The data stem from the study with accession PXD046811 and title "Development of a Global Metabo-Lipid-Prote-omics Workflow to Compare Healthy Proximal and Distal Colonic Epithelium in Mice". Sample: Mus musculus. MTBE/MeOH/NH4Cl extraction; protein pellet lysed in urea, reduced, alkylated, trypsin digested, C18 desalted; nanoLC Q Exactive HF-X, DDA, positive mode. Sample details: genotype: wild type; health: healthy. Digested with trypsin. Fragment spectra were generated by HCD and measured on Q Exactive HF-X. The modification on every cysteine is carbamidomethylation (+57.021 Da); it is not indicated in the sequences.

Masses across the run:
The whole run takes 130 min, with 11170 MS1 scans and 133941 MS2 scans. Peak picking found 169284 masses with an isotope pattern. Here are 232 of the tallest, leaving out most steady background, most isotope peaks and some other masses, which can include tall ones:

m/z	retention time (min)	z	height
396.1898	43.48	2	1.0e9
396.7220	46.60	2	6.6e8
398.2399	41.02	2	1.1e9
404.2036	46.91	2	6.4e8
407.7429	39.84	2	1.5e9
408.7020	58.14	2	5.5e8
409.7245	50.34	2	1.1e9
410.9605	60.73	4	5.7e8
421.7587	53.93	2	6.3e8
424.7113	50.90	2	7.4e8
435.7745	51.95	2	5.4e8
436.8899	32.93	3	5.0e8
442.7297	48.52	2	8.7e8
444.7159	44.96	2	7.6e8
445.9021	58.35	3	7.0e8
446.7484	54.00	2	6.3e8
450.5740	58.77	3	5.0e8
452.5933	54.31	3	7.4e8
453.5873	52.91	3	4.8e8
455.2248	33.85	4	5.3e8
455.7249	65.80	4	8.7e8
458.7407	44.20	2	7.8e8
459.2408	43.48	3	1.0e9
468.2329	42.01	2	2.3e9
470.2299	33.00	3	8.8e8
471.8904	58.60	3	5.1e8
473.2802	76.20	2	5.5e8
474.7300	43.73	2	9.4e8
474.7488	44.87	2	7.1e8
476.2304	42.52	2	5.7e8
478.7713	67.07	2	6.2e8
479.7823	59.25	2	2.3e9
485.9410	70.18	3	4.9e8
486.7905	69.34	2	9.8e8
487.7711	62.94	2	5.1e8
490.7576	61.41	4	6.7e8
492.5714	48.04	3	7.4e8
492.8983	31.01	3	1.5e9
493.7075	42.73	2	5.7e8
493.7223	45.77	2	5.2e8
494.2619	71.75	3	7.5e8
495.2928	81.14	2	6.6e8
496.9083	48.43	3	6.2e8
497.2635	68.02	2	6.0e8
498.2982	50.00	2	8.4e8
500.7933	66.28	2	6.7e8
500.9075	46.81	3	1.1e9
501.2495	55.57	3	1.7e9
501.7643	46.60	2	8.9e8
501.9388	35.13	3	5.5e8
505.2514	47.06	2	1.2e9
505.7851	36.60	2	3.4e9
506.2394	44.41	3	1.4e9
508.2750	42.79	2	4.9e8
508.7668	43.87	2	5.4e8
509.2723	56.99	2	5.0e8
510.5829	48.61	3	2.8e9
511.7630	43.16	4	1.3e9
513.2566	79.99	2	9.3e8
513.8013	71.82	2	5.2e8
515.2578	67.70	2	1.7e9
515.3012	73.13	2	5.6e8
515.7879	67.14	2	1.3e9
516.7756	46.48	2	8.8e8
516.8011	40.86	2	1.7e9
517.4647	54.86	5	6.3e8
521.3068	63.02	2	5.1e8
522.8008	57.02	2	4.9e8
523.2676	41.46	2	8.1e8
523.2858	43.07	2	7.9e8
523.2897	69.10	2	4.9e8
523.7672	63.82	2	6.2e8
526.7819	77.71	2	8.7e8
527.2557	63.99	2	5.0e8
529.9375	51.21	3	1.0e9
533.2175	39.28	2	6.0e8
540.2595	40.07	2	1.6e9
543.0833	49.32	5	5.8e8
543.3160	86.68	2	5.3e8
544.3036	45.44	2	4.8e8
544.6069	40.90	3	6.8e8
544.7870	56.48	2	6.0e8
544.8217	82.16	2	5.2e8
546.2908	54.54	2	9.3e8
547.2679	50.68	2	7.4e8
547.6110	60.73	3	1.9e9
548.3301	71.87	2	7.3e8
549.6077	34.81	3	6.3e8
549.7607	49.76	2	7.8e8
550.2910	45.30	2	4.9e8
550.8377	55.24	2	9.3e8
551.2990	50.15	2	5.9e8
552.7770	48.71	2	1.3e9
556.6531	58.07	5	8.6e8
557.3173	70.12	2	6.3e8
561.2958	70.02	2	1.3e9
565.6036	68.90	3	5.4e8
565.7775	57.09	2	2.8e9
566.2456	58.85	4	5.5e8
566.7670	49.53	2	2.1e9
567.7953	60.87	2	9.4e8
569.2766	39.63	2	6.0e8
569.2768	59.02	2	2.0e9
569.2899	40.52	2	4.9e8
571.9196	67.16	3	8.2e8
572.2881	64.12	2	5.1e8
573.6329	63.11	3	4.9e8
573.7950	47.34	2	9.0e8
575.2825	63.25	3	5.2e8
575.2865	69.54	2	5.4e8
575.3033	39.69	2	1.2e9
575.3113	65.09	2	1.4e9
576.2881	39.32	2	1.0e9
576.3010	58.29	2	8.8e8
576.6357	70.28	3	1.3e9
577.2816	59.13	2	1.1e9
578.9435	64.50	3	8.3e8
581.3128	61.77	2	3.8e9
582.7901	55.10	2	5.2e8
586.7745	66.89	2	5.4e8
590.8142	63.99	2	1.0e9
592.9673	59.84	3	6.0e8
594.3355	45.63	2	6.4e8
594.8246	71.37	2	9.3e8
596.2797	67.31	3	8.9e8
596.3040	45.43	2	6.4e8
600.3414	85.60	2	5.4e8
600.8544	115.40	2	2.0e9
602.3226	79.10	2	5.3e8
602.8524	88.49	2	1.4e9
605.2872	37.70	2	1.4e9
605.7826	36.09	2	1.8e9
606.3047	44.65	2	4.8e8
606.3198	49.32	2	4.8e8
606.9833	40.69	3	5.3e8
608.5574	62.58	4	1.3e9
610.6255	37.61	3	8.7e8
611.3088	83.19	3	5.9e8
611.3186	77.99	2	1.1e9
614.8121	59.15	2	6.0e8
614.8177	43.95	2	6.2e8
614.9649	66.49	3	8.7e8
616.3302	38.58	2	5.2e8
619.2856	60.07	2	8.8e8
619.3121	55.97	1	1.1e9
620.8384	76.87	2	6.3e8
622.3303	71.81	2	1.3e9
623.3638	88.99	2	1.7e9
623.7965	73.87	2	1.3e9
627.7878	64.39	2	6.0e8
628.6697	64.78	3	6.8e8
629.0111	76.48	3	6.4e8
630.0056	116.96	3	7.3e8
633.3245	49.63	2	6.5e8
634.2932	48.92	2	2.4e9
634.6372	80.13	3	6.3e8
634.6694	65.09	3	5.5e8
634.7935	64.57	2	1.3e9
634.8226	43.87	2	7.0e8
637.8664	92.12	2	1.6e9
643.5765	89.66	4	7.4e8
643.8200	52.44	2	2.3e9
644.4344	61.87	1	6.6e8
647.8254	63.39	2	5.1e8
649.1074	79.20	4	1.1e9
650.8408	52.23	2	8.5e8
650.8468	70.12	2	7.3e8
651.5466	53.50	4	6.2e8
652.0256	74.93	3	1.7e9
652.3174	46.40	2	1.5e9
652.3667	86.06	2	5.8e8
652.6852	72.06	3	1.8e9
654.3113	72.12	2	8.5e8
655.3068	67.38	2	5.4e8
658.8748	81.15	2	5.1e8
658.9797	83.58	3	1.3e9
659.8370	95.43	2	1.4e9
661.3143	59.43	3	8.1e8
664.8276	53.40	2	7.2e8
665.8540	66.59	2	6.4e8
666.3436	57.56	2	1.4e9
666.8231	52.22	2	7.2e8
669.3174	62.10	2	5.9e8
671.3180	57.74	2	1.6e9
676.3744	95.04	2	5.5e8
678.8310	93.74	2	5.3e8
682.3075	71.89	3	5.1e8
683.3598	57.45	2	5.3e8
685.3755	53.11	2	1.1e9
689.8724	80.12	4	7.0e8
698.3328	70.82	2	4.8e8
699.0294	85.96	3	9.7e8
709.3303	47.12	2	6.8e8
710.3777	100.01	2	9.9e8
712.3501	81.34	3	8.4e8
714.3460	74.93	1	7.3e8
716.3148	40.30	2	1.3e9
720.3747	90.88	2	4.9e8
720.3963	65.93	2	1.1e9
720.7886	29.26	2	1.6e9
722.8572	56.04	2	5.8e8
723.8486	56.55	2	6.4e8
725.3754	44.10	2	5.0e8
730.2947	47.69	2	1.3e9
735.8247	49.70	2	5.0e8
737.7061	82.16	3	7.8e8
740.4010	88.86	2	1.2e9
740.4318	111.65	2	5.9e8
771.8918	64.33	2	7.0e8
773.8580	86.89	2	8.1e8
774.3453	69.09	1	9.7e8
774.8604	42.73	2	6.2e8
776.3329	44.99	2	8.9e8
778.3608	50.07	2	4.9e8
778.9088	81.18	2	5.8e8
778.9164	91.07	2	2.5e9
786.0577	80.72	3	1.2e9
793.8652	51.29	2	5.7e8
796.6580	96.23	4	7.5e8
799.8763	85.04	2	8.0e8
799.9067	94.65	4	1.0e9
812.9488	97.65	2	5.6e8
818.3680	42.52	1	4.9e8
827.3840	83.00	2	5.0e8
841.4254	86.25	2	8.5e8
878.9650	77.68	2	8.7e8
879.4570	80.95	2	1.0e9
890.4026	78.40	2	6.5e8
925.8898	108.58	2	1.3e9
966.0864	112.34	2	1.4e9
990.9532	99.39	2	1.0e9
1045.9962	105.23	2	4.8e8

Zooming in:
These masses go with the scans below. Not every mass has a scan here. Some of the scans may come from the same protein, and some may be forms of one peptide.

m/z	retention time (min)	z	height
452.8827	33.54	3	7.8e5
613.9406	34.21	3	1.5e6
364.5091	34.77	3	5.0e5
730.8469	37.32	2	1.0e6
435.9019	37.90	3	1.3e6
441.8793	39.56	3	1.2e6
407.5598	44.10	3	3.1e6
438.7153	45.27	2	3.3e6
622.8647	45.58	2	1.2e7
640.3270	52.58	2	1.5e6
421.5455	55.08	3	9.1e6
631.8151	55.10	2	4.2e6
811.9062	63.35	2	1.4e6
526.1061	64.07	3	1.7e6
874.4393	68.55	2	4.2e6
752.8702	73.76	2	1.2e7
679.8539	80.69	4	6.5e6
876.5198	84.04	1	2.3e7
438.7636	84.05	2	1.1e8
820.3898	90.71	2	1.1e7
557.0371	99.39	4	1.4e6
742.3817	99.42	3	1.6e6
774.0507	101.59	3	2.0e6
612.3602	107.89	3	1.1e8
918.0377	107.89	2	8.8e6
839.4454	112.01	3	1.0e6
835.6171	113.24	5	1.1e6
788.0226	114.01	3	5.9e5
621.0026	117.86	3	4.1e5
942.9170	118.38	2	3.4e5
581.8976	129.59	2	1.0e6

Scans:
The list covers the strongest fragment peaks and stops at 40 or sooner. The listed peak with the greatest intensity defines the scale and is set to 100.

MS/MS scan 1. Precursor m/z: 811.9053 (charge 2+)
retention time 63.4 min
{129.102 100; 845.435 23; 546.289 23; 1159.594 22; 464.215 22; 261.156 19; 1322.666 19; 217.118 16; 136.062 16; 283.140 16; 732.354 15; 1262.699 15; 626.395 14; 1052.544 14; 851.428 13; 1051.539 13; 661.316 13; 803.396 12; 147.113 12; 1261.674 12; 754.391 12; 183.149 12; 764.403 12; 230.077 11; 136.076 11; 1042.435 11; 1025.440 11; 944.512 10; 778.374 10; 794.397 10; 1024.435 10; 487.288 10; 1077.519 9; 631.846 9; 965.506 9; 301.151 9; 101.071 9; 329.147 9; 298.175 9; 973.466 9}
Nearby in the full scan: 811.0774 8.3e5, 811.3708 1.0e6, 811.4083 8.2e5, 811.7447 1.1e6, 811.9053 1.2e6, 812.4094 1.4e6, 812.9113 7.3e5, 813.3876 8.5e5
Assigned peaks: 147.11 (y1 +K), 261.16 (y2 +N), 546.29 (y5 +GLD), 661.32 (y6 +N(+0.98)), 732.35 (y7 +A), 845.44 (y8 +L), 944.51 (y9 +V), 1159.59 (y11 +SQ), 1322.67 (y12 +Y), 754.39 (y14^2+ +GK), 301.15 (b3 +DGK), 464.22 (b4 +Y), 778.37 (b7 +SQV), 1077.52 (b10 +LAN(+0.98)), 129.10 (y1-H2O), 283.14 (b3-H2O), 803.40 (p-NH3^2+), 230.08 (DN internal), 101.07 (imm Q), 136.08 (imm Y)
Best candidate: DGKYSQVLAN(+0.98)GLDNK [near certain]
Source protein: Small ribosomal subunit protein uS13 (Rps18, P62270)

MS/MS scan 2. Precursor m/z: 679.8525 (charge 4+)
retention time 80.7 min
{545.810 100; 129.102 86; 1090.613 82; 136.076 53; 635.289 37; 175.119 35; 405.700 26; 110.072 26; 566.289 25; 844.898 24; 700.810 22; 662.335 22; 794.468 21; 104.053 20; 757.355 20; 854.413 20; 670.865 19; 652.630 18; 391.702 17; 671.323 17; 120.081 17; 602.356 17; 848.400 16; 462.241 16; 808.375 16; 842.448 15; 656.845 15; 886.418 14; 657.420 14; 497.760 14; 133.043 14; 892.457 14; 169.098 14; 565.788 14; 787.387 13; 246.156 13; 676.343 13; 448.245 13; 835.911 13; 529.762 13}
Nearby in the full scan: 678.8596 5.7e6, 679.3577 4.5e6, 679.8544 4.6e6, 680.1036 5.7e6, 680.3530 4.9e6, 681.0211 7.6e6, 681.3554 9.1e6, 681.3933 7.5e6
Assigned peaks: 175.12 (y1 +R), 794.47 (y6), 1090.61 (y9 +PAQ), 545.81 (y9^2+), 602.36 (y10^2+ +I), 405.70 (b7^2+), 462.24 (b8^2+ +L), 497.76 (b9^2+ +A), 635.29 (b11^2+ +CD), 700.81 (b12^2+ +M), 757.36 (b13^2+ +L), 169.10 (PA internal), 104.05 (imm M), 110.07 (imm H), 133.04 (imm C(cam))
Best candidate: KIEAAHCLACDMLIPAQHQLLQR [very likely]
Source protein: A-kinase anchor protein 8 (Akap8, Q9DBR0)

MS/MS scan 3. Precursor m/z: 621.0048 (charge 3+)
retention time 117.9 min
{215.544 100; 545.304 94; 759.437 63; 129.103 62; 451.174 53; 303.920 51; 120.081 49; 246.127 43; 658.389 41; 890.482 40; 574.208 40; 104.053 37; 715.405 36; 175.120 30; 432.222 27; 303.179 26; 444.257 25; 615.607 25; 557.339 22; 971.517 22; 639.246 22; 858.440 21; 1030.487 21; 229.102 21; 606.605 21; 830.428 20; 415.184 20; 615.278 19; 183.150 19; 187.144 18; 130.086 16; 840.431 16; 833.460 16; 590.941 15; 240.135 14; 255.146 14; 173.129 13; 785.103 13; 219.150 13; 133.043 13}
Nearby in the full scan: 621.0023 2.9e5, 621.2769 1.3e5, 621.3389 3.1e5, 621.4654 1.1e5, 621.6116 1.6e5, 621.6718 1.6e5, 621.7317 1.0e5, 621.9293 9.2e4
Assigned peaks: 175.12 (y1 +R), 303.18 (y2 +Q), 432.22 (y3 +E), 545.30 (y4 +I), 658.39 (y5 +L), 759.44 (y6 +T), 890.48 (y7 +M), 858.44 (b7), 971.52 (b8 +L), 715.41 (b12^2+), 240.14 (b2-H2O), 840.43 (b7-H2O), 104.05 (imm M)
Best candidate: EKVLMQELMTLIEQR [near certain]
Source protein: MICAL-like protein 1 (Micall1, Q8BGT6)

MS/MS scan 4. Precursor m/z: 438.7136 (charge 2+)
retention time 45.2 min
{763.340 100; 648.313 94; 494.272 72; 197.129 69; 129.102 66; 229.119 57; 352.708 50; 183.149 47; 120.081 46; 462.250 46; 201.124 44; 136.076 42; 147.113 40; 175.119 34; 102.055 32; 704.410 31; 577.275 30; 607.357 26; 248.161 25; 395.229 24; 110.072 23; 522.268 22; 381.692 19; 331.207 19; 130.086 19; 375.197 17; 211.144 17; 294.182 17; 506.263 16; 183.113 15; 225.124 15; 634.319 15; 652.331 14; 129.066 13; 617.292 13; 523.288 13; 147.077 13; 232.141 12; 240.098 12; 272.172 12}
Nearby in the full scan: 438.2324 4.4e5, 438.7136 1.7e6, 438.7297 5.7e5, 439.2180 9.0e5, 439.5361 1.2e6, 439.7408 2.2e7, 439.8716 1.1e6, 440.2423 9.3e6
Assigned peaks: 175.12 (y1 +R), 232.14 (y2 +G), 331.21 (y3 +V), 462.25 (y4 +M), 577.28 (y5 +D), 648.31 (y6 +A), 763.34 (y7 +D), 229.12 (b2 +ID), 201.12 (a2)
Best candidate: IDADMVGR [very likely]
Source protein: Uridine 5'-monophosphate synthase (Umps, P13439)

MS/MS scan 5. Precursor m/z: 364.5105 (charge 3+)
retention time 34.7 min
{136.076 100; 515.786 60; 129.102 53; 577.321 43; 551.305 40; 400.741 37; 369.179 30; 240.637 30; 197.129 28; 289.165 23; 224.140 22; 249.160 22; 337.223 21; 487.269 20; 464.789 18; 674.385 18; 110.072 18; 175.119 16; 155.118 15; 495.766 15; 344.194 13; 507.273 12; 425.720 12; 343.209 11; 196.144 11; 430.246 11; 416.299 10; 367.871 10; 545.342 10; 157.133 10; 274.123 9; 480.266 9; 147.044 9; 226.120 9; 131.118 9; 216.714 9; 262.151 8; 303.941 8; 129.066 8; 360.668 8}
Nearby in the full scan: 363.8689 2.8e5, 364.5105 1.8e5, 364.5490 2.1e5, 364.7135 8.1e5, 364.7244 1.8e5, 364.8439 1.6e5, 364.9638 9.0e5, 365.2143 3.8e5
Assigned peaks: 416.30 (y3 +LRK), 545.34 (y4 +E), 674.39 (y5 +E), 129.10 (y1-H2O)
Best candidate: CQEEELRK [likely]; else EQCEEKLR [long shot]
More than one sequence is compatible with the scan.
Source protein: Chromosome-associated kinesin KIF4 (Kif4, P33174), if the peptide is right

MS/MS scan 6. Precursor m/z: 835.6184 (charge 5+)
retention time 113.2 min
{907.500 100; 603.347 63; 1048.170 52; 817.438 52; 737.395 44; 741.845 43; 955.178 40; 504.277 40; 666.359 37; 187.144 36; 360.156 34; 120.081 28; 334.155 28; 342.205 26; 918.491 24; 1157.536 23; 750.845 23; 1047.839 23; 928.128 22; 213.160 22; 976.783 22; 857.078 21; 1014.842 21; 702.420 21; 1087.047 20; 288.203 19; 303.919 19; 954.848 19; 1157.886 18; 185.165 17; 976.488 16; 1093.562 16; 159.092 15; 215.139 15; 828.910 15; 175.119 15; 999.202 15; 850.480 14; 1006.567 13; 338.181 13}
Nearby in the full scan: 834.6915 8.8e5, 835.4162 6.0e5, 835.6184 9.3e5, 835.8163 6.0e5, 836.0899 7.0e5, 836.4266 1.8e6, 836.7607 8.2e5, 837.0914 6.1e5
Assigned peaks: 175.12 (y1 +R), 288.20 (y2 +L), 504.28 (y4 +SE), 603.35 (y5 +V), 702.42 (y6 +V), 817.44 (y7 +D), 918.49 (y8 +T), 215.14 (b2 +TL), 928.13 (b23^3+), 1047.84 (b26^3+ +PFD), 1157.54 (b29^3+ +LTD), 187.14 (a2), 360.16 (PFD internal), 120.08 (imm F), 159.09 (imm W), 1048.17 (b26^3+ iso1)
Best candidate: TLPVQQKPDCRPYWEKDDPSMPLPFDLTDVVSELR selected as M+2 [very likely]
Source protein: Alpha-ketoglutarate-dependent dioxygenase FTO (Fto, Q8BGW1)

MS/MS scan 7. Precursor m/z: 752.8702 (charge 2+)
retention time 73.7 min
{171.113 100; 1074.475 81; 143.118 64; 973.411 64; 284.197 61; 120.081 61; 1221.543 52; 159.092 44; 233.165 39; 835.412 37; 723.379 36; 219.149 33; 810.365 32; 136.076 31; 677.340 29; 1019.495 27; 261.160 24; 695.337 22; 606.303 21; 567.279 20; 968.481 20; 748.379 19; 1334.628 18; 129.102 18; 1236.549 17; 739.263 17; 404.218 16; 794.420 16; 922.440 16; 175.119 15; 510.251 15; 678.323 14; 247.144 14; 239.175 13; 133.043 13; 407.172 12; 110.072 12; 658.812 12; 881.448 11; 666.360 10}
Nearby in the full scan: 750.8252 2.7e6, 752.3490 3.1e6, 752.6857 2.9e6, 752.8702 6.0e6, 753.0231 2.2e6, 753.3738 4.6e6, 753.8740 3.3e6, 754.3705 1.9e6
Assigned peaks: 404.22 (y3 +QEK), 567.28 (y4 +Y), 695.34 (y5 +Q), 810.37 (y6 +D), 1074.48 (y8 +TY), 1221.54 (y9 +F), 1334.63 (y10 +L), 171.11 (b2 +AV), 284.20 (b3 +L), 129.10 (y1-H2O), 658.81 (y10-H2O^2+), 143.12 (a2), 233.17 (LF-CO internal), 261.16 (LF internal), 120.08 (imm F), 136.08 (imm Y)
Best candidate: AVLFTYDQYQEK [near certain]
Source protein: Adiponectin (Adipoq, Q60994)

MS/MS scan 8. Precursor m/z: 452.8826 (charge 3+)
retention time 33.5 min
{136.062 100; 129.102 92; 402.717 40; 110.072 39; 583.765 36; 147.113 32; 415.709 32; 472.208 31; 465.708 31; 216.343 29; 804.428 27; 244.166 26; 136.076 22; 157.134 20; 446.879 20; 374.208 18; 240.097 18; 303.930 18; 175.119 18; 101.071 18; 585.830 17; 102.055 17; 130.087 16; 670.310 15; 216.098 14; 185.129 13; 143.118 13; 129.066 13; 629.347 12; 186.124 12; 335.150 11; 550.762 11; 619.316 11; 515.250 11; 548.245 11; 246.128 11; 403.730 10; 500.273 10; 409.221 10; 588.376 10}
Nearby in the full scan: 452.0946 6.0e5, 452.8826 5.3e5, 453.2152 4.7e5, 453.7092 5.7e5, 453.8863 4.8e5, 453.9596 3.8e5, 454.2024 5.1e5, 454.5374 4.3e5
Assigned peaks: 175.12 (y1 +R), 335.15 (y2 +C), 472.21 (y3 +H), 465.71 (y7^2+), 550.76 (y9^2+ +AV), 240.10 (b2-NH3), 409.22 (b4-H2O), 101.07 (a1), 446.88 (p-H2O^3+), 102.06 (imm E), 110.07 (imm H)
Best candidate: QQAVSEEIHCR [near certain]
Source protein: Sodium/hydrogen exchanger 2 (Slc9a2, Q3ZAS0)

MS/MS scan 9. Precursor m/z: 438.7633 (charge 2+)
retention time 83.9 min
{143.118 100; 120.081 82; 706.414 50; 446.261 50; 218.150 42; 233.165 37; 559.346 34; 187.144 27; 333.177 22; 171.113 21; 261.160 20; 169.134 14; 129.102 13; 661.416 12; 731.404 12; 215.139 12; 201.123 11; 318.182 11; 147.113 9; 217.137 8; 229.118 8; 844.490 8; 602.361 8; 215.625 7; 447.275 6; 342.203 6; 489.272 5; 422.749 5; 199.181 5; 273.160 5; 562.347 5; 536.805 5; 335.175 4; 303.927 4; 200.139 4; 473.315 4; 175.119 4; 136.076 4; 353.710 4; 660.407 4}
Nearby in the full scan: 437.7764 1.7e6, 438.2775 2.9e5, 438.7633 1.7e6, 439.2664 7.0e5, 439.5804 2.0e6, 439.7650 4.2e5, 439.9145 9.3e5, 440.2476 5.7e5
Assigned peaks: 147.11 (y1 +K), 218.15 (y2 +A), 333.18 (y3 +D), 446.26 (y4 +I), 559.35 (y5 +I), 706.41 (y6 +F), 353.71 (y6^2+), 171.11 (b2 +GL), 318.18 (b3 +F), 129.10 (y1-H2O), 200.14 (y2-H2O), 201.12 (y2-NH3), 143.12 (a2), 229.12 (ID internal), 233.17 (LF-CO internal), 261.16 (LF internal), 342.20 (IID internal), 489.27 (FIID internal), 120.08 (imm F)
Best candidate: GLFIIDAK [very likely]
Source protein: Peroxiredoxin-2 (Prdx2, Q61171)

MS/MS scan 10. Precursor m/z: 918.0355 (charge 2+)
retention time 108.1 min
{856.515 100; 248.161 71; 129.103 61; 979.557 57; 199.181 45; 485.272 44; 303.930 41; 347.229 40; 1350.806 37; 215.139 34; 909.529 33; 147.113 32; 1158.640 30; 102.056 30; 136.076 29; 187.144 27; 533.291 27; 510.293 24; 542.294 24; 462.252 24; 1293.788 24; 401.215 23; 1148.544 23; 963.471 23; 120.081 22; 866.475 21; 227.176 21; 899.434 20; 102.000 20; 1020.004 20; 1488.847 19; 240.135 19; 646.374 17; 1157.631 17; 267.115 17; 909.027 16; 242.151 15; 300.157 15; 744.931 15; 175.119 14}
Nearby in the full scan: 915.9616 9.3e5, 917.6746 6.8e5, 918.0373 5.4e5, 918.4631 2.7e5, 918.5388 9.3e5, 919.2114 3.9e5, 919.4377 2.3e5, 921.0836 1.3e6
Assigned peaks: 147.11 (y1 +K), 248.16 (y2 +T), 347.23 (y3 +V), 462.25 (y4 +D), 533.29 (y5 +A), 646.37 (y6 +L), 856.52 (y8 +PL), 1293.79 (y12), 1350.81 (y13 +G), 485.27 (b5), 542.29 (b6 +G), 866.48 (b9 +PLN), 979.56 (b10 +I), 1488.85 (b15), 744.93 (b15^2+), 129.10 (y1-H2O), 240.14 (b2-H2O), 909.03 (p-H2O^2+), 909.53 (p-NH3^2+), 199.18 (LL-CO internal), 227.18 (LL internal), 300.16 (LAD internal), 510.29 (PLLAD internal), 102.06 (imm E)
Best candidate: KEGGLGPLNIPLLADVTK [near certain]
Source protein: Peroxiredoxin-2 (Prdx2, Q61171)

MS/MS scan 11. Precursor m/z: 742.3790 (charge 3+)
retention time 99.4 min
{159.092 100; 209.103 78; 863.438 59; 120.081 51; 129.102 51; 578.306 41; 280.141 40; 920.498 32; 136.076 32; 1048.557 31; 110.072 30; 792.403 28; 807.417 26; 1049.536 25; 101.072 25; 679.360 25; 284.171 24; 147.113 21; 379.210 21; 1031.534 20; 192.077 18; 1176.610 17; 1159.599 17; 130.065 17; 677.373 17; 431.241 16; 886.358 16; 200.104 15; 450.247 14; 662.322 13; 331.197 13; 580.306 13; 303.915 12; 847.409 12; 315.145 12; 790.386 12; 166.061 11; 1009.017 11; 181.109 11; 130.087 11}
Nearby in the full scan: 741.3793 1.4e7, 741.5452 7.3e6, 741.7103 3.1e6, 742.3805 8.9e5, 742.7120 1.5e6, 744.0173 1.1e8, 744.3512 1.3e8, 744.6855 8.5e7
Assigned peaks: 147.11 (y1 +K), 284.17 (y2 +H), 431.24 (y3 +F), 679.36 (y5 +TF), 807.42 (y6 +Q), 920.50 (y7 +L), 1048.56 (y8 +Q), 1176.61 (y9 +Q), 1009.02 (y17^2+), 209.10 (b2 +AH), 280.14 (b3 +A), 379.21 (b4 +V), 450.25 (b5 +A), 578.31 (b6 +Q), 677.37 (b7 +V), 792.40 (b8 +D), 863.44 (b9 +A), 129.10 (y1-H2O), 130.09 (y1-NH3), 662.32 (y5-NH3), 790.39 (y6-NH3), 1031.53 (y8-NH3), 1159.60 (y9-NH3), 580.31 (y9-NH3^2+), 181.11 (a2), 200.10 (AQ internal), 315.15 (WQ internal), 101.07 (imm Q), 110.07 (imm H), 120.08 (imm F), 159.09 (imm W)
Best candidate: AHAVAQVDAWQQLQTFFHK [near certain]
Source protein: Acyl-coenzyme A thioesterase 2, mitochondrial (Acot2, Q9QYR9)

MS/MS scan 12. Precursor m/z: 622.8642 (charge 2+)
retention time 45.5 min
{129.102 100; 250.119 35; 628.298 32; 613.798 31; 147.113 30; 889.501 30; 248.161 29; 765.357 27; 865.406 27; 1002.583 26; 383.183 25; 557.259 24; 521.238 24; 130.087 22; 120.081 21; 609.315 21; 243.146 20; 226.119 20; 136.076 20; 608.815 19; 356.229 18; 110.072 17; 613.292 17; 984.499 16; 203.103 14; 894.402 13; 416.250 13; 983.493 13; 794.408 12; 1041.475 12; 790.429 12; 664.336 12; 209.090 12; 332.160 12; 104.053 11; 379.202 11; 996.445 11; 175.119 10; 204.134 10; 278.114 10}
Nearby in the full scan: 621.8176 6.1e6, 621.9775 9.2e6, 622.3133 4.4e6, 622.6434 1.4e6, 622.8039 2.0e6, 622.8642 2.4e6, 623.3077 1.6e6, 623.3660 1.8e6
Assigned peaks: 147.11 (y1 +K), 248.16 (y2 +T), 790.43 (y7), 889.50 (y8 +V), 1002.58 (y9 +L), 243.15 (b2 +NK), 356.23 (b3 +L), 129.10 (y1-H2O), 130.09 (y1-NH3), 226.12 (b2-NH3)
Best candidate: NKLVQTAELTK [near certain]
Source protein: Glia maturation factor beta (Gmfb, Q9CQI3)

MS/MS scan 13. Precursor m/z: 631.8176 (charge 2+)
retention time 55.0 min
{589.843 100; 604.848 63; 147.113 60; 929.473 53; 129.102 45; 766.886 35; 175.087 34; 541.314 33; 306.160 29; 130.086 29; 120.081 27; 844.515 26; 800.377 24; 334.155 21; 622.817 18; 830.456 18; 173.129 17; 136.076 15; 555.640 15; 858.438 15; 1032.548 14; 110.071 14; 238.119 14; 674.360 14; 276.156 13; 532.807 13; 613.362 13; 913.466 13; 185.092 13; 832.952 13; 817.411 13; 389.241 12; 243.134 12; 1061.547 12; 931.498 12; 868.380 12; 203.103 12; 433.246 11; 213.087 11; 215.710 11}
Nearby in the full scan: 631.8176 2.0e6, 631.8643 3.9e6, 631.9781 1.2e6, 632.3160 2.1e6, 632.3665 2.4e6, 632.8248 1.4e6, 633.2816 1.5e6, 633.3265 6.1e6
Assigned peaks: 147.11 (y1 +K), 858.44 (y6), 929.47 (y7 +A), 334.16 (b2 +FW), 129.10 (y1-H2O), 130.09 (y1-NH3), 306.16 (a2), 622.82 (p-H2O^2+), 120.08 (imm F), 136.08 (imm Y)
Best candidate: FWAYEQYKK [very likely]
Source protein: Mitochondrial adenyl nucleotide antiporter SLC25A24 (Slc25a24, Q8BMD8)

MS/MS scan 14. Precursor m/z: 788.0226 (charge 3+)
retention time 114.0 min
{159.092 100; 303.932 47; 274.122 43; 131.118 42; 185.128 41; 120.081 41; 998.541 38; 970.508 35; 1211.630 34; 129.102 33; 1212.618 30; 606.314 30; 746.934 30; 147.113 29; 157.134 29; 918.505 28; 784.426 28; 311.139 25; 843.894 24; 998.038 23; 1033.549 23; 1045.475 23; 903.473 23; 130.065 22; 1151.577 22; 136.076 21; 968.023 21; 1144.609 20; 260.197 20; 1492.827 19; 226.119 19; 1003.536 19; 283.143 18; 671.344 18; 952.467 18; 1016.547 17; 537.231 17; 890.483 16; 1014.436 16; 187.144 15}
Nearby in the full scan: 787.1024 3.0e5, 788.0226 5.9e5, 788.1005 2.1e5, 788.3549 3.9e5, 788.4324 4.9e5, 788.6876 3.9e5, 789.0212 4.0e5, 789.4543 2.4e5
Assigned peaks: 147.11 (y1 +K), 1211.63 (y10), 606.31 (y10^2+), 843.89 (y13^2+ +WCE), 274.12 (b2 +LC), 129.10 (y1-H2O), 159.09 (imm W)
Best candidate: LCTDWWCEPMTHLEGLWK [toss-up]
Source protein: Alpha-ketoglutarate-dependent dioxygenase FTO (Fto, Q8BGW1), if the peptide is right

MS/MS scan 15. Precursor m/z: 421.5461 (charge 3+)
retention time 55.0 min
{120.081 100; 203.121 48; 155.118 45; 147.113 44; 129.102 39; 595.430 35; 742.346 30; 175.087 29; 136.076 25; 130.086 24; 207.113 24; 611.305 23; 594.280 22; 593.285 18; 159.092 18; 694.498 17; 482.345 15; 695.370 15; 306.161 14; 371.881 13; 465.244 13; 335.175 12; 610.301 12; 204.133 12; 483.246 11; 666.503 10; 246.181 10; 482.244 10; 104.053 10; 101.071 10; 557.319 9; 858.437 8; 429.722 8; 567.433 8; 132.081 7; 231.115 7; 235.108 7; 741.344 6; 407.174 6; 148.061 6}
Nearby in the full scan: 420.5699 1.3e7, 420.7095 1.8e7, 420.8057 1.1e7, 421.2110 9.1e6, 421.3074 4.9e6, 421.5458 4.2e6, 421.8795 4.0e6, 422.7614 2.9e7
Assigned peaks: 147.11 (y1 +K), 695.37 (y5), 858.44 (y6 +Y), 429.72 (y6^2+), 465.24 (y7^2+ +A), 129.10 (y1-H2O), 130.09 (y1-NH3), 306.16 (a2), 101.07 (imm Q), 120.08 (imm F), 136.08 (imm Y), 159.09 (imm W)
Best candidate: FWAYEQYKK [near certain]
Source protein: Mitochondrial adenyl nucleotide antiporter SLC25A24 (Slc25a24, Q8BMD8)
Further peaks fit a co-eluting peptide: VMQFMGK (2+), giving 204.13 (y2), 231.12 (b2), 335.18 (y3), 482.24 (y4), 610.30 (y5), 741.34 (y6)

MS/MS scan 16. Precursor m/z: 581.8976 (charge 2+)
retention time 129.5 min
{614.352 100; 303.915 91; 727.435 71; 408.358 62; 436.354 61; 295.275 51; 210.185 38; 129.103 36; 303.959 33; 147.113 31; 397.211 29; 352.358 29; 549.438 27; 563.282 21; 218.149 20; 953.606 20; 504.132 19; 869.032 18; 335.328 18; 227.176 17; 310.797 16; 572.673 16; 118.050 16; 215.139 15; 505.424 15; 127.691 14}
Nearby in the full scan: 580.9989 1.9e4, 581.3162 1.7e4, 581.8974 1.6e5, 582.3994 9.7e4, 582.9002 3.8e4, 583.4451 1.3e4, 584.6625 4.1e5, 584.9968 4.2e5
Assigned peaks: none
Best candidate: no peptide assigned

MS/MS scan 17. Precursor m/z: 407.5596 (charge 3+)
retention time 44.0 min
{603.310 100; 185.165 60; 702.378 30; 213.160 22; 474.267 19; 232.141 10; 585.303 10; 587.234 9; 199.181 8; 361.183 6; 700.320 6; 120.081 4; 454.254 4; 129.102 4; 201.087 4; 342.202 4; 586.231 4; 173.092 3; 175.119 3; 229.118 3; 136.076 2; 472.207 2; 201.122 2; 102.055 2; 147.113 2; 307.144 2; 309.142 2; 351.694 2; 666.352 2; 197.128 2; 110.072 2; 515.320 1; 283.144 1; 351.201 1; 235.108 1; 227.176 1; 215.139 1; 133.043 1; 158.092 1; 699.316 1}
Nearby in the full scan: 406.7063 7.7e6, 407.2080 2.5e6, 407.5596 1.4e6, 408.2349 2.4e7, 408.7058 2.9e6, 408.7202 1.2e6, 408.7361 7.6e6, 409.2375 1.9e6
Assigned peaks: 147.11 (y1 +K), 515.32 (y5), 454.25 (y9^2+), 201.09 (b2 +AE), 129.10 (y1-H2O), 201.12 (y4-NH3^2+), 173.09 (a2), 102.06 (imm E), 110.07 (imm H)
Best candidate: AELPGTHPLASK [very likely]
Source protein: Uridine 5'-monophosphate synthase (Umps, P13439)

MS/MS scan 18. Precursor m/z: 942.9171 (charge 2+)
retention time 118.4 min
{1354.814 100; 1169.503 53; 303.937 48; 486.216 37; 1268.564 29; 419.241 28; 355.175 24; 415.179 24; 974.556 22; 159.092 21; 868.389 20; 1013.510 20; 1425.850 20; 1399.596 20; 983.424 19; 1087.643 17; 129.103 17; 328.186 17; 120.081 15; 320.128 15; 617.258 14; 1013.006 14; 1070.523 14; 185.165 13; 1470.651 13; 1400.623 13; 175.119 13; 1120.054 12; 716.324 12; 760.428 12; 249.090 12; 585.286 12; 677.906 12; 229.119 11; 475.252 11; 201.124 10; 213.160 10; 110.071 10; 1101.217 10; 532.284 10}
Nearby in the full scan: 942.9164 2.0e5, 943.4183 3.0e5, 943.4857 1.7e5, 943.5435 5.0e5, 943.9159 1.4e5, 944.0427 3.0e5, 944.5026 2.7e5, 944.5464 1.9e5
Assigned peaks: 175.12 (y1 +R), 868.39 (y7), 983.42 (y8 +D), 1169.50 (y9 +W), 1268.56 (y10 +V), 1399.60 (y11 +M), 1470.65 (y12 +A), 415.18 (b3 +MPW), 486.22 (b4 +A), 617.26 (b5 +M), 716.32 (b6 +V), 355.18 (PWA internal), 585.29 (PWAMV internal), 120.08 (imm F), 159.09 (imm W)
Best candidate: MPWAMVWDFSEAVCR [near certain]
Source protein: Interferon regulatory factor 2-binding protein 1 (Irf2bp1, Q8R3Y8)
Further peaks fit a co-eluting peptide: VLTM(+15.99)APGLITLEIVPFR (2+), giving 213.16 (b2), 419.24 (y3), 1087.64 (y9), 1354.81 (y12), 1425.85 (y13)

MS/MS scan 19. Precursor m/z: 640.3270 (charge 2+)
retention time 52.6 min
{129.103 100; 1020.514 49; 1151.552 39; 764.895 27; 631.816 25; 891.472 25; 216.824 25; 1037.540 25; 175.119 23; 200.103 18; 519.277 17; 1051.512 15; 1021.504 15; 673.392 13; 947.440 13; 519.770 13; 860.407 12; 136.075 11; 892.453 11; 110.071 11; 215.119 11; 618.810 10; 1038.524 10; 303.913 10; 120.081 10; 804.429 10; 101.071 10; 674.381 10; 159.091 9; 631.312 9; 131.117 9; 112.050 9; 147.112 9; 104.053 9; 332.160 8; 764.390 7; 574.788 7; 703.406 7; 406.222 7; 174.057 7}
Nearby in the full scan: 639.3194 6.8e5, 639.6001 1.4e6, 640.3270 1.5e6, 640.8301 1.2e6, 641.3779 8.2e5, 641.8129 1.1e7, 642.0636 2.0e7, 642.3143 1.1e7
Assigned peaks: 175.12 (y1 +R), 673.39 (y6), 891.47 (y8 +SM), 1020.51 (y9 +E), 1151.55 (y10 +M), 631.82 (p-NH3^2+), 104.05 (imm M)
Best candidate: KMESMTNAVLR [near certain]
Source protein: Alpha-ketoglutarate-dependent dioxygenase FTO (Fto, Q8BGW1)

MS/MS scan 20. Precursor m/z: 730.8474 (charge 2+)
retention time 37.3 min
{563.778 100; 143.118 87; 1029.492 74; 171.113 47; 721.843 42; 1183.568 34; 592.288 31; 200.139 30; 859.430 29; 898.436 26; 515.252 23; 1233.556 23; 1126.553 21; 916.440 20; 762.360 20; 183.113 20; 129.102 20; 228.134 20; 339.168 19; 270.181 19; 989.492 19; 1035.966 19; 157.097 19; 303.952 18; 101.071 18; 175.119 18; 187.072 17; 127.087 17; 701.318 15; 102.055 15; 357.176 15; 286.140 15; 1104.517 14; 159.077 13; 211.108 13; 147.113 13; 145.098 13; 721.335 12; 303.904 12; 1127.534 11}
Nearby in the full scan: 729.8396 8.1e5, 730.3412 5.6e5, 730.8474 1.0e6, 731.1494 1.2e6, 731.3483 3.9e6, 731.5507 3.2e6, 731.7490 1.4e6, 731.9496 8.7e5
Assigned peaks: 147.11 (y1 +K), 762.36 (y6), 989.49 (y9 +GGL), 1104.52 (y10 +D), 1233.56 (y11 +E), 228.13 (b2 +QV), 357.18 (b3 +E), 129.10 (y1-H2O), 211.11 (b2-NH3), 339.17 (b3-H2O), 101.07 (a1), 200.14 (a2), 721.84 (p-H2O^2+), 102.06 (imm E)
Best candidate: QVEDGGLEEQTQK [very likely]
Source protein: MICAL-like protein 1 (Micall1, Q8BGT6)

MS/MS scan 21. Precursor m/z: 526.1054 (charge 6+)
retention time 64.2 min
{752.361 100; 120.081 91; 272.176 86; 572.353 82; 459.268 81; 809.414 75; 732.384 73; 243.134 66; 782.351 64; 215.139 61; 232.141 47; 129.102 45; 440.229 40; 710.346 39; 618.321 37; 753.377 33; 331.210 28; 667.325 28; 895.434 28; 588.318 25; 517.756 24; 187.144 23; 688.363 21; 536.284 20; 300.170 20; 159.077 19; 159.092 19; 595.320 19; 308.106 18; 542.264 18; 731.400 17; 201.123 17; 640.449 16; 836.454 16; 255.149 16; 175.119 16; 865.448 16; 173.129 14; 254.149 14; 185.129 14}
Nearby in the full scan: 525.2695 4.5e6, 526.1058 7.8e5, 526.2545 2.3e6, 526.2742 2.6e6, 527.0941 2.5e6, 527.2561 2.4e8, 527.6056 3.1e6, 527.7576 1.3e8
Assigned peaks: 175.12 (y1 +R), 232.14 (y2 +G), 331.21 (y3 +V), 459.27 (y4 +Q), 572.35 (y5 +I), 732.38 (y6 +C), 440.23 (y7^2+ +F), 159.08 (b2 +TG), 120.08 (imm F)
Best candidate: TGRVMLGETNPADSKP(+15.99)GTIRGDFCIQVGR selected as M+3 [toss-up]; else TGRVM(+15.99)LGETNPADSKPGTIRGDFCIQVGR selected as M+3 [long shot]
The peaks do not settle the modification site.
Source protein: Nucleoside diphosphate kinase (Nme1nme2, E9PZF0) (or a close relative)

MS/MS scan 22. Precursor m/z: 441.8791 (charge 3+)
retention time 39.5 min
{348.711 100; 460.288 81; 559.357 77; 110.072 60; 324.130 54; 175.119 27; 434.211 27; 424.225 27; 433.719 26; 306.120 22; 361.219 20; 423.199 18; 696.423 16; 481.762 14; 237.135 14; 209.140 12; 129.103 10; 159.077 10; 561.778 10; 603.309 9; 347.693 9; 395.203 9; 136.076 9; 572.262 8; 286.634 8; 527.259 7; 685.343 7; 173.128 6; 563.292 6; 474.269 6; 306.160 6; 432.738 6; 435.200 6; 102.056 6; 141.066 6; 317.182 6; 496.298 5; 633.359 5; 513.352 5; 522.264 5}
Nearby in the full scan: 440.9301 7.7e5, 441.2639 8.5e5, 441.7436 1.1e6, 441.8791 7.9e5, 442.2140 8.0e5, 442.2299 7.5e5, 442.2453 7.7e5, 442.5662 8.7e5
Assigned peaks: 175.12 (y1 +R), 496.30 (y4 +ALH), 633.36 (y5 +H), 317.18 (y5^2+), 481.76 (y8^2+ +SLE), 561.78 (y9^2+ +C), 102.06 (imm E), 110.07 (imm H)
Best candidate: GGSCSLEHALHR [very likely]
Source protein: Protein phosphatase 1 regulatory subunit 37 (Ppp1r37, Q8BKR5)

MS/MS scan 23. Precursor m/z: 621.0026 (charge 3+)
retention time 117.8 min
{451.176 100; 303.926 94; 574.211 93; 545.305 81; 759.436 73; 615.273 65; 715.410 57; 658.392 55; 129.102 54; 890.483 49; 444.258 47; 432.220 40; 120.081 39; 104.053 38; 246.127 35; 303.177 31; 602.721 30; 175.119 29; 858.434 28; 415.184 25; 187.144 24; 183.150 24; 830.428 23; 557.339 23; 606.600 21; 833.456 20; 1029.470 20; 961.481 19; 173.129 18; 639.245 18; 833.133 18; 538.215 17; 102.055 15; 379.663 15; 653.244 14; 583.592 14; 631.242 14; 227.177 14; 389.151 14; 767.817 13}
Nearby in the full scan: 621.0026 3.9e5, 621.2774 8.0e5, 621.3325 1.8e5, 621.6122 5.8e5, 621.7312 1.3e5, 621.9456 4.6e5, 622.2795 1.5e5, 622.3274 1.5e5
Same precursor as scan 3 and at about the same time. The peaks in common include scan 3's b7, y1, y2, y3, y4, y5, y6 and y7.
Assigned peaks: 175.12 (y1 +R), 303.18 (y2 +Q), 432.22 (y3 +E), 545.31 (y4 +I), 658.39 (y5 +L), 759.44 (y6 +T), 890.48 (y7 +M), 858.43 (b7), 102.06 (a1), 389.15 (MQE internal), 104.05 (imm M)
Best candidate: EKVLMQELMTLIEQR [near certain]
Source protein: MICAL-like protein 1 (Micall1, Q8BGT6)

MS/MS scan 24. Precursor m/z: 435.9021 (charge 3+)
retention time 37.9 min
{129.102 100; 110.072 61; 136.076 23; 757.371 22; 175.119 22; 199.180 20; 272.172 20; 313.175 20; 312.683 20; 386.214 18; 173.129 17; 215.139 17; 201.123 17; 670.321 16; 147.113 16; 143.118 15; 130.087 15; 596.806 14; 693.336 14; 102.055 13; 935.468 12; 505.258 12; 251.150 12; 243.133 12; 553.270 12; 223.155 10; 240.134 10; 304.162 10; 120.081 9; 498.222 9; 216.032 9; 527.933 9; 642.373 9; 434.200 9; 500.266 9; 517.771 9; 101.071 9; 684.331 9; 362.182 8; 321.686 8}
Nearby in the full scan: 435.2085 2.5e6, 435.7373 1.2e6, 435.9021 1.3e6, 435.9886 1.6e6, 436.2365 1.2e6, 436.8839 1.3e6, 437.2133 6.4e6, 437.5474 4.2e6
Assigned peaks: 935.47 (y8), 517.77 (y9^2+ +V), 596.81 (y11^2+ +SA), 201.12 (b2 +LS), 500.27 (b5 +AVE), 173.13 (a2), 102.06 (imm E)
Best candidate: LSAVEESTDKKV [very likely]
Source protein: Mixed lineage kinase domain-like protein (Mlkl, Q9D2Y4)

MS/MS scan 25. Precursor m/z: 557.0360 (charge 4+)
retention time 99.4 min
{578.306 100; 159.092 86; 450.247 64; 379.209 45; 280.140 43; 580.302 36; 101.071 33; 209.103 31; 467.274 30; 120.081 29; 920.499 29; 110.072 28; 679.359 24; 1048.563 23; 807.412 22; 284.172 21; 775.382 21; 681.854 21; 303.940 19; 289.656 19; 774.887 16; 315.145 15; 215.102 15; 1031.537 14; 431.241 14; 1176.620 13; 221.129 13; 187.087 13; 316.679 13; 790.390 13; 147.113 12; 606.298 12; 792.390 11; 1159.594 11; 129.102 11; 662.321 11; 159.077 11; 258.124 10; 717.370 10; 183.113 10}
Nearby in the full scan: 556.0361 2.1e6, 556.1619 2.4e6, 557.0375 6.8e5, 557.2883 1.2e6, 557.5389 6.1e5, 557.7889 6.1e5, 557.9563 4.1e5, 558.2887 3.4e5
The same neutral mass as scan 11, in a different charge state and at about the same time. Recurring here: scan 11's y1, y2, y3, y5, y6, y7, y8 and y9.
Assigned peaks: 147.11 (y1 +K), 284.17 (y2 +H), 431.24 (y3 +F), 679.36 (y5 +TF), 807.41 (y6 +Q), 920.50 (y7 +L), 1048.56 (y8 +Q), 1176.62 (y9 +Q), 681.85 (y10^2+ +W), 717.37 (y11^2+ +A), 774.89 (y12^2+ +D), 209.10 (b2 +AH), 280.14 (b3 +A), 379.21 (b4 +V), 450.25 (b5 +A), 578.31 (b6 +Q), 289.66 (b6^2+), 129.10 (y1-H2O), 790.39 (y6-NH3), 1031.54 (y8-NH3), 1159.59 (y9-NH3), 580.30 (y9-NH3^2+), 775.38 (b8-NH3), 215.10 (VD internal), 258.12 (AW internal), 315.15 (WQ internal), 101.07 (imm Q), 110.07 (imm H), 120.08 (imm F), 159.09 (imm W)
Best candidate: AHAVAQVDAWQQLQTFFHK [near certain]
Source protein: Acyl-coenzyme A thioesterase 2, mitochondrial (Acot2, Q9QYR9)

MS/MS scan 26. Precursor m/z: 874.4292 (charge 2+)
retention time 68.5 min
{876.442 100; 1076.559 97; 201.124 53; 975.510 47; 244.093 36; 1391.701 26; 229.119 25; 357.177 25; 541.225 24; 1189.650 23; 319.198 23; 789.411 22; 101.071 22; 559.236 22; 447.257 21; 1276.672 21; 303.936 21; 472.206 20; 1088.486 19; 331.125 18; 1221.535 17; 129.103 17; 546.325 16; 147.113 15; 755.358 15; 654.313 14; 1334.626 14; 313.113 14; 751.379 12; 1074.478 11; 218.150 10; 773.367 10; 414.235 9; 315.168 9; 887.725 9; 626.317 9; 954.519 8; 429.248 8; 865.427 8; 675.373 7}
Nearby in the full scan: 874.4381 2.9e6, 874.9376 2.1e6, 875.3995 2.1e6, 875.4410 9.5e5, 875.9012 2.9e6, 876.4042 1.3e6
Relative to scan 7, the neutral mass is about 243.12 Da heavier. The peaks in common include scan 7's y8, y9 and y10. Shifted by that mass: scan 7's b2 to 414.24 (b4 here).
Assigned peaks: 147.11 (y1 +K), 1074.48 (y8), 1221.54 (y9 +F), 1334.63 (y10 +L), 315.17 (b3 +DKA), 414.24 (b4 +V), 129.10 (y1-H2O), 865.43 (p-H2O^2+), 101.07 (imm Q)
Best candidate: DKAVLFTYDQYQEK [very likely]
Source protein: Adiponectin (Adipoq, Q60994)

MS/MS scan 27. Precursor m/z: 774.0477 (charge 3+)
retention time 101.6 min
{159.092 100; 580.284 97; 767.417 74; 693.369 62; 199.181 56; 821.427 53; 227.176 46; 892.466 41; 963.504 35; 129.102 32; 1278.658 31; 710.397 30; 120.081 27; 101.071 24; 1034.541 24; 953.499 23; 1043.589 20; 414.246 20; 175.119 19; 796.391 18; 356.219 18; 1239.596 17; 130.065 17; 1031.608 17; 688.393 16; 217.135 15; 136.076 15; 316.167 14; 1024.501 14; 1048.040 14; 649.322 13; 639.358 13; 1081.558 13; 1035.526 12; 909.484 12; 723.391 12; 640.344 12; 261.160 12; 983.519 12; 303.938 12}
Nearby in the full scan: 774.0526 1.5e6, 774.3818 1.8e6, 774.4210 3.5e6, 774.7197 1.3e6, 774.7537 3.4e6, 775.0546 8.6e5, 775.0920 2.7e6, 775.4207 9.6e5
Assigned peaks: 649.32 (y5), 796.39 (y6 +F), 909.48 (y7 +L), 1024.50 (y8 +D), 1239.60 (y10 +NT), 414.25 (b4), 639.36 (b7 +PAG), 710.40 (b8 +A), 767.42 (b9 +G), 953.50 (b10 +W), 1081.56 (b11 +Q), 129.10 (y1-H2O), 693.37 (b8-NH3), 261.16 (LF internal), 101.07 (imm Q), 120.08 (imm F), 159.09 (imm W)
Best candidate: RGSLPAGAGWQNTDLFEMIEK [very likely]
Source protein: Isoform 3 of Rap1 GTPase-activating protein 1 (Rap1gap, A2ALS5-3)
Further peaks fit a co-eluting peptide: LLEFNQGKLPFAAAQIGNSFR (3+), giving 175.12 (y1), 227.18 (b2), 356.22 (b3), 580.28 (y5), 821.43 (y7), 892.47 (y8), 963.50 (y9), 1034.54 (y10), 1043.59 (b9), 1278.66 (y12)

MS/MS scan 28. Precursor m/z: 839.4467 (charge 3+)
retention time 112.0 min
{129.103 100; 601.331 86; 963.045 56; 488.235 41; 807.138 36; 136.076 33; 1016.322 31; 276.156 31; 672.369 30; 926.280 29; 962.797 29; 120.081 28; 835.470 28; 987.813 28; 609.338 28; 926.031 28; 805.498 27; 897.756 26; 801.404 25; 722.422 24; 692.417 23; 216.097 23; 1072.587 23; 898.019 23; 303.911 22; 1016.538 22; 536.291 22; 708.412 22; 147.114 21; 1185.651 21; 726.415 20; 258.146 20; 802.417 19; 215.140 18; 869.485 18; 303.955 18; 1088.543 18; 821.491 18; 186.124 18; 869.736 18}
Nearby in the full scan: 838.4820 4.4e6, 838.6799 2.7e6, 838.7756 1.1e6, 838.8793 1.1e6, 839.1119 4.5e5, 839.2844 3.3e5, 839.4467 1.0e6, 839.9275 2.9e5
Assigned peaks: 601.33 (y5), 672.37 (y6 +A), 801.40 (y7 +E), 216.10 (b2 +SQ), 536.29 (b10^2+), 215.14 (y2-H2O)
Best candidate: SQGVSKLEELLLEASQEAPRDTL selected as M+3 [toss-up]
Source protein: Protein phosphatase 1 regulatory subunit 37 (Ppp1r37, Q8BKR5), if the peptide is right

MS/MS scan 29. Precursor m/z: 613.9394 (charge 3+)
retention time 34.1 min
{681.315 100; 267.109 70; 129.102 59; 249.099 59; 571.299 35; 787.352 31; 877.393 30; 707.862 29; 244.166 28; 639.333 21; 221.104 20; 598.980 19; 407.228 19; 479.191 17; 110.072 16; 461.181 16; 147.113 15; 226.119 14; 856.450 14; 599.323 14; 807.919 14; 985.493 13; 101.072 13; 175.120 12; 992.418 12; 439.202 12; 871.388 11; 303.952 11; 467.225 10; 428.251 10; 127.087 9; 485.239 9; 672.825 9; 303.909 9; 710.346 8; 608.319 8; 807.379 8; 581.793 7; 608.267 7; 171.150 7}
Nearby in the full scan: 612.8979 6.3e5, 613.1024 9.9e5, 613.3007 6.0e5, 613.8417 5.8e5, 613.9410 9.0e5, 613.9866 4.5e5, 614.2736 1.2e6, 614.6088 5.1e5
Assigned peaks: 147.11 (y1 +K), 244.17 (y2 +P), 407.23 (y3 +Y), 877.39 (y7), 439.20 (y7^2+), 992.42 (y8 +D), 681.32 (y12^2+), 787.35 (y14^2+ +PD), 267.11 (b2 +EH), 479.19 (b4 +PD), 129.10 (y1-H2O), 249.10 (b2-H2O), 461.18 (b4-H2O), 608.27 (p-NH3^3+), 485.24 (PGSKD internal), 110.07 (imm H)
Best candidate: EHPDPGSKDPEEDYPK [very likely]
Source protein: Set1/Ash2 histone methyltransferase complex subunit ASH2 (Ash2l, Q91X20)

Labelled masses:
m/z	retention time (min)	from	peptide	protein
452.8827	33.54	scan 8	QQAVSEEIHCR	Slc9a2
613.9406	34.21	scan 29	EHPDPGSKDPEEDYPK	Ash2l
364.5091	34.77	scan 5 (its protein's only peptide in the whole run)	CQEEELRK (uncertain)	Kif4, if the peptide is right (rests on one peptide)
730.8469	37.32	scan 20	QVEDGGLEEQTQK	Micall1
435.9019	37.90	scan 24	LSAVEESTDKKV	Mlkl
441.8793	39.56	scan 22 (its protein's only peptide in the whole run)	GGSCSLEHALHR	Ppp1r37 (rests on one peptide)
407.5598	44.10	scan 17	AELPGTHPLASK	Umps
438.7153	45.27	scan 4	IDADMVGR	Umps
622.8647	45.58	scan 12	NKLVQTAELTK	Gmfb
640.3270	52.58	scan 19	KMESMTNAVLR	Fto
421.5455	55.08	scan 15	FWAYEQYKK	Slc25a24
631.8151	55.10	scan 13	FWAYEQYKK	Slc25a24
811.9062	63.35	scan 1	DGKYSQVLAN(+0.98)GLDNK	Rps18
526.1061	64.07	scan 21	TGRVMLGETNPADSKP(+15.99)GTIRGDFCIQVGR selected as M+3 (site uncertain)	Nme1nme2 (or a close relative)
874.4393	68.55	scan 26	DKAVLFTYDQYQEK	Adipoq
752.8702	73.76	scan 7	AVLFTYDQYQEK	Adipoq
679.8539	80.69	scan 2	KIEAAHCLACDMLIPAQHQLLQR	Akap8
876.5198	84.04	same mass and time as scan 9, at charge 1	GLFIIDAK	Prdx2
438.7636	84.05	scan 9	GLFIIDAK	Prdx2
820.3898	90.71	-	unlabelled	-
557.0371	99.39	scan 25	AHAVAQVDAWQQLQTFFHK	Acot2
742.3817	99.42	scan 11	AHAVAQVDAWQQLQTFFHK	Acot2
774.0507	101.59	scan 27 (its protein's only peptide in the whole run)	RGSLPAGAGWQNTDLFEMIEK	Rap1gap (rests on one peptide)
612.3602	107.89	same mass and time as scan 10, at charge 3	KEGGLGPLNIPLLADVTK	Prdx2
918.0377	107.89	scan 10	KEGGLGPLNIPLLADVTK	Prdx2
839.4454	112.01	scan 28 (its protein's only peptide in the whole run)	SQGVSKLEELLLEASQEAPRDTL selected as M+3 (uncertain)	Ppp1r37, if the peptide is right (rests on one peptide)
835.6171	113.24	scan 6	TLPVQQKPDCRPYWEKDDPSMPLPFDLTDVVSELR selected as M+2	Fto
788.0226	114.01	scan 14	LCTDWWCEPMTHLEGLWK (uncertain)	Fto, if the peptide is right
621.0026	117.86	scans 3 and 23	EKVLMQELMTLIEQR	Micall1
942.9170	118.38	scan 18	MPWAMVWDFSEAVCR	Irf2bp1
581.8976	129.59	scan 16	unlabelled	-

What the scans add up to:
- Scans 3, 20 and 23: 2 peptides of MICAL-like protein 1 (Micall1, Q8BGT6). These scans cover residues 397-409 and 788-802 of its 870 residues.
- Scans 4 and 17: 2 peptides of Uridine 5'-monophosphate synthase (Umps, P13439). These scans cover residues 189-196 and 231-242 of its 481 residues.
- Scans 6 and 19: 2 peptides of Alpha-ketoglutarate-dependent dioxygenase FTO (Fto, Q8BGW1). These scans cover residues 406-416 and 460-494 of its 502 residues. Scan 14 may belong here too.
- Scans 7 and 26: 2 peptides of Adiponectin (Adipoq, Q60994). These scans cover residues 182-195 of its 247 residues.
- Scans 9 and 10: 2 peptides of Peroxiredoxin-2 (Prdx2, Q61171). These scans cover residues 92-109 and 128-135 of its 198 residues.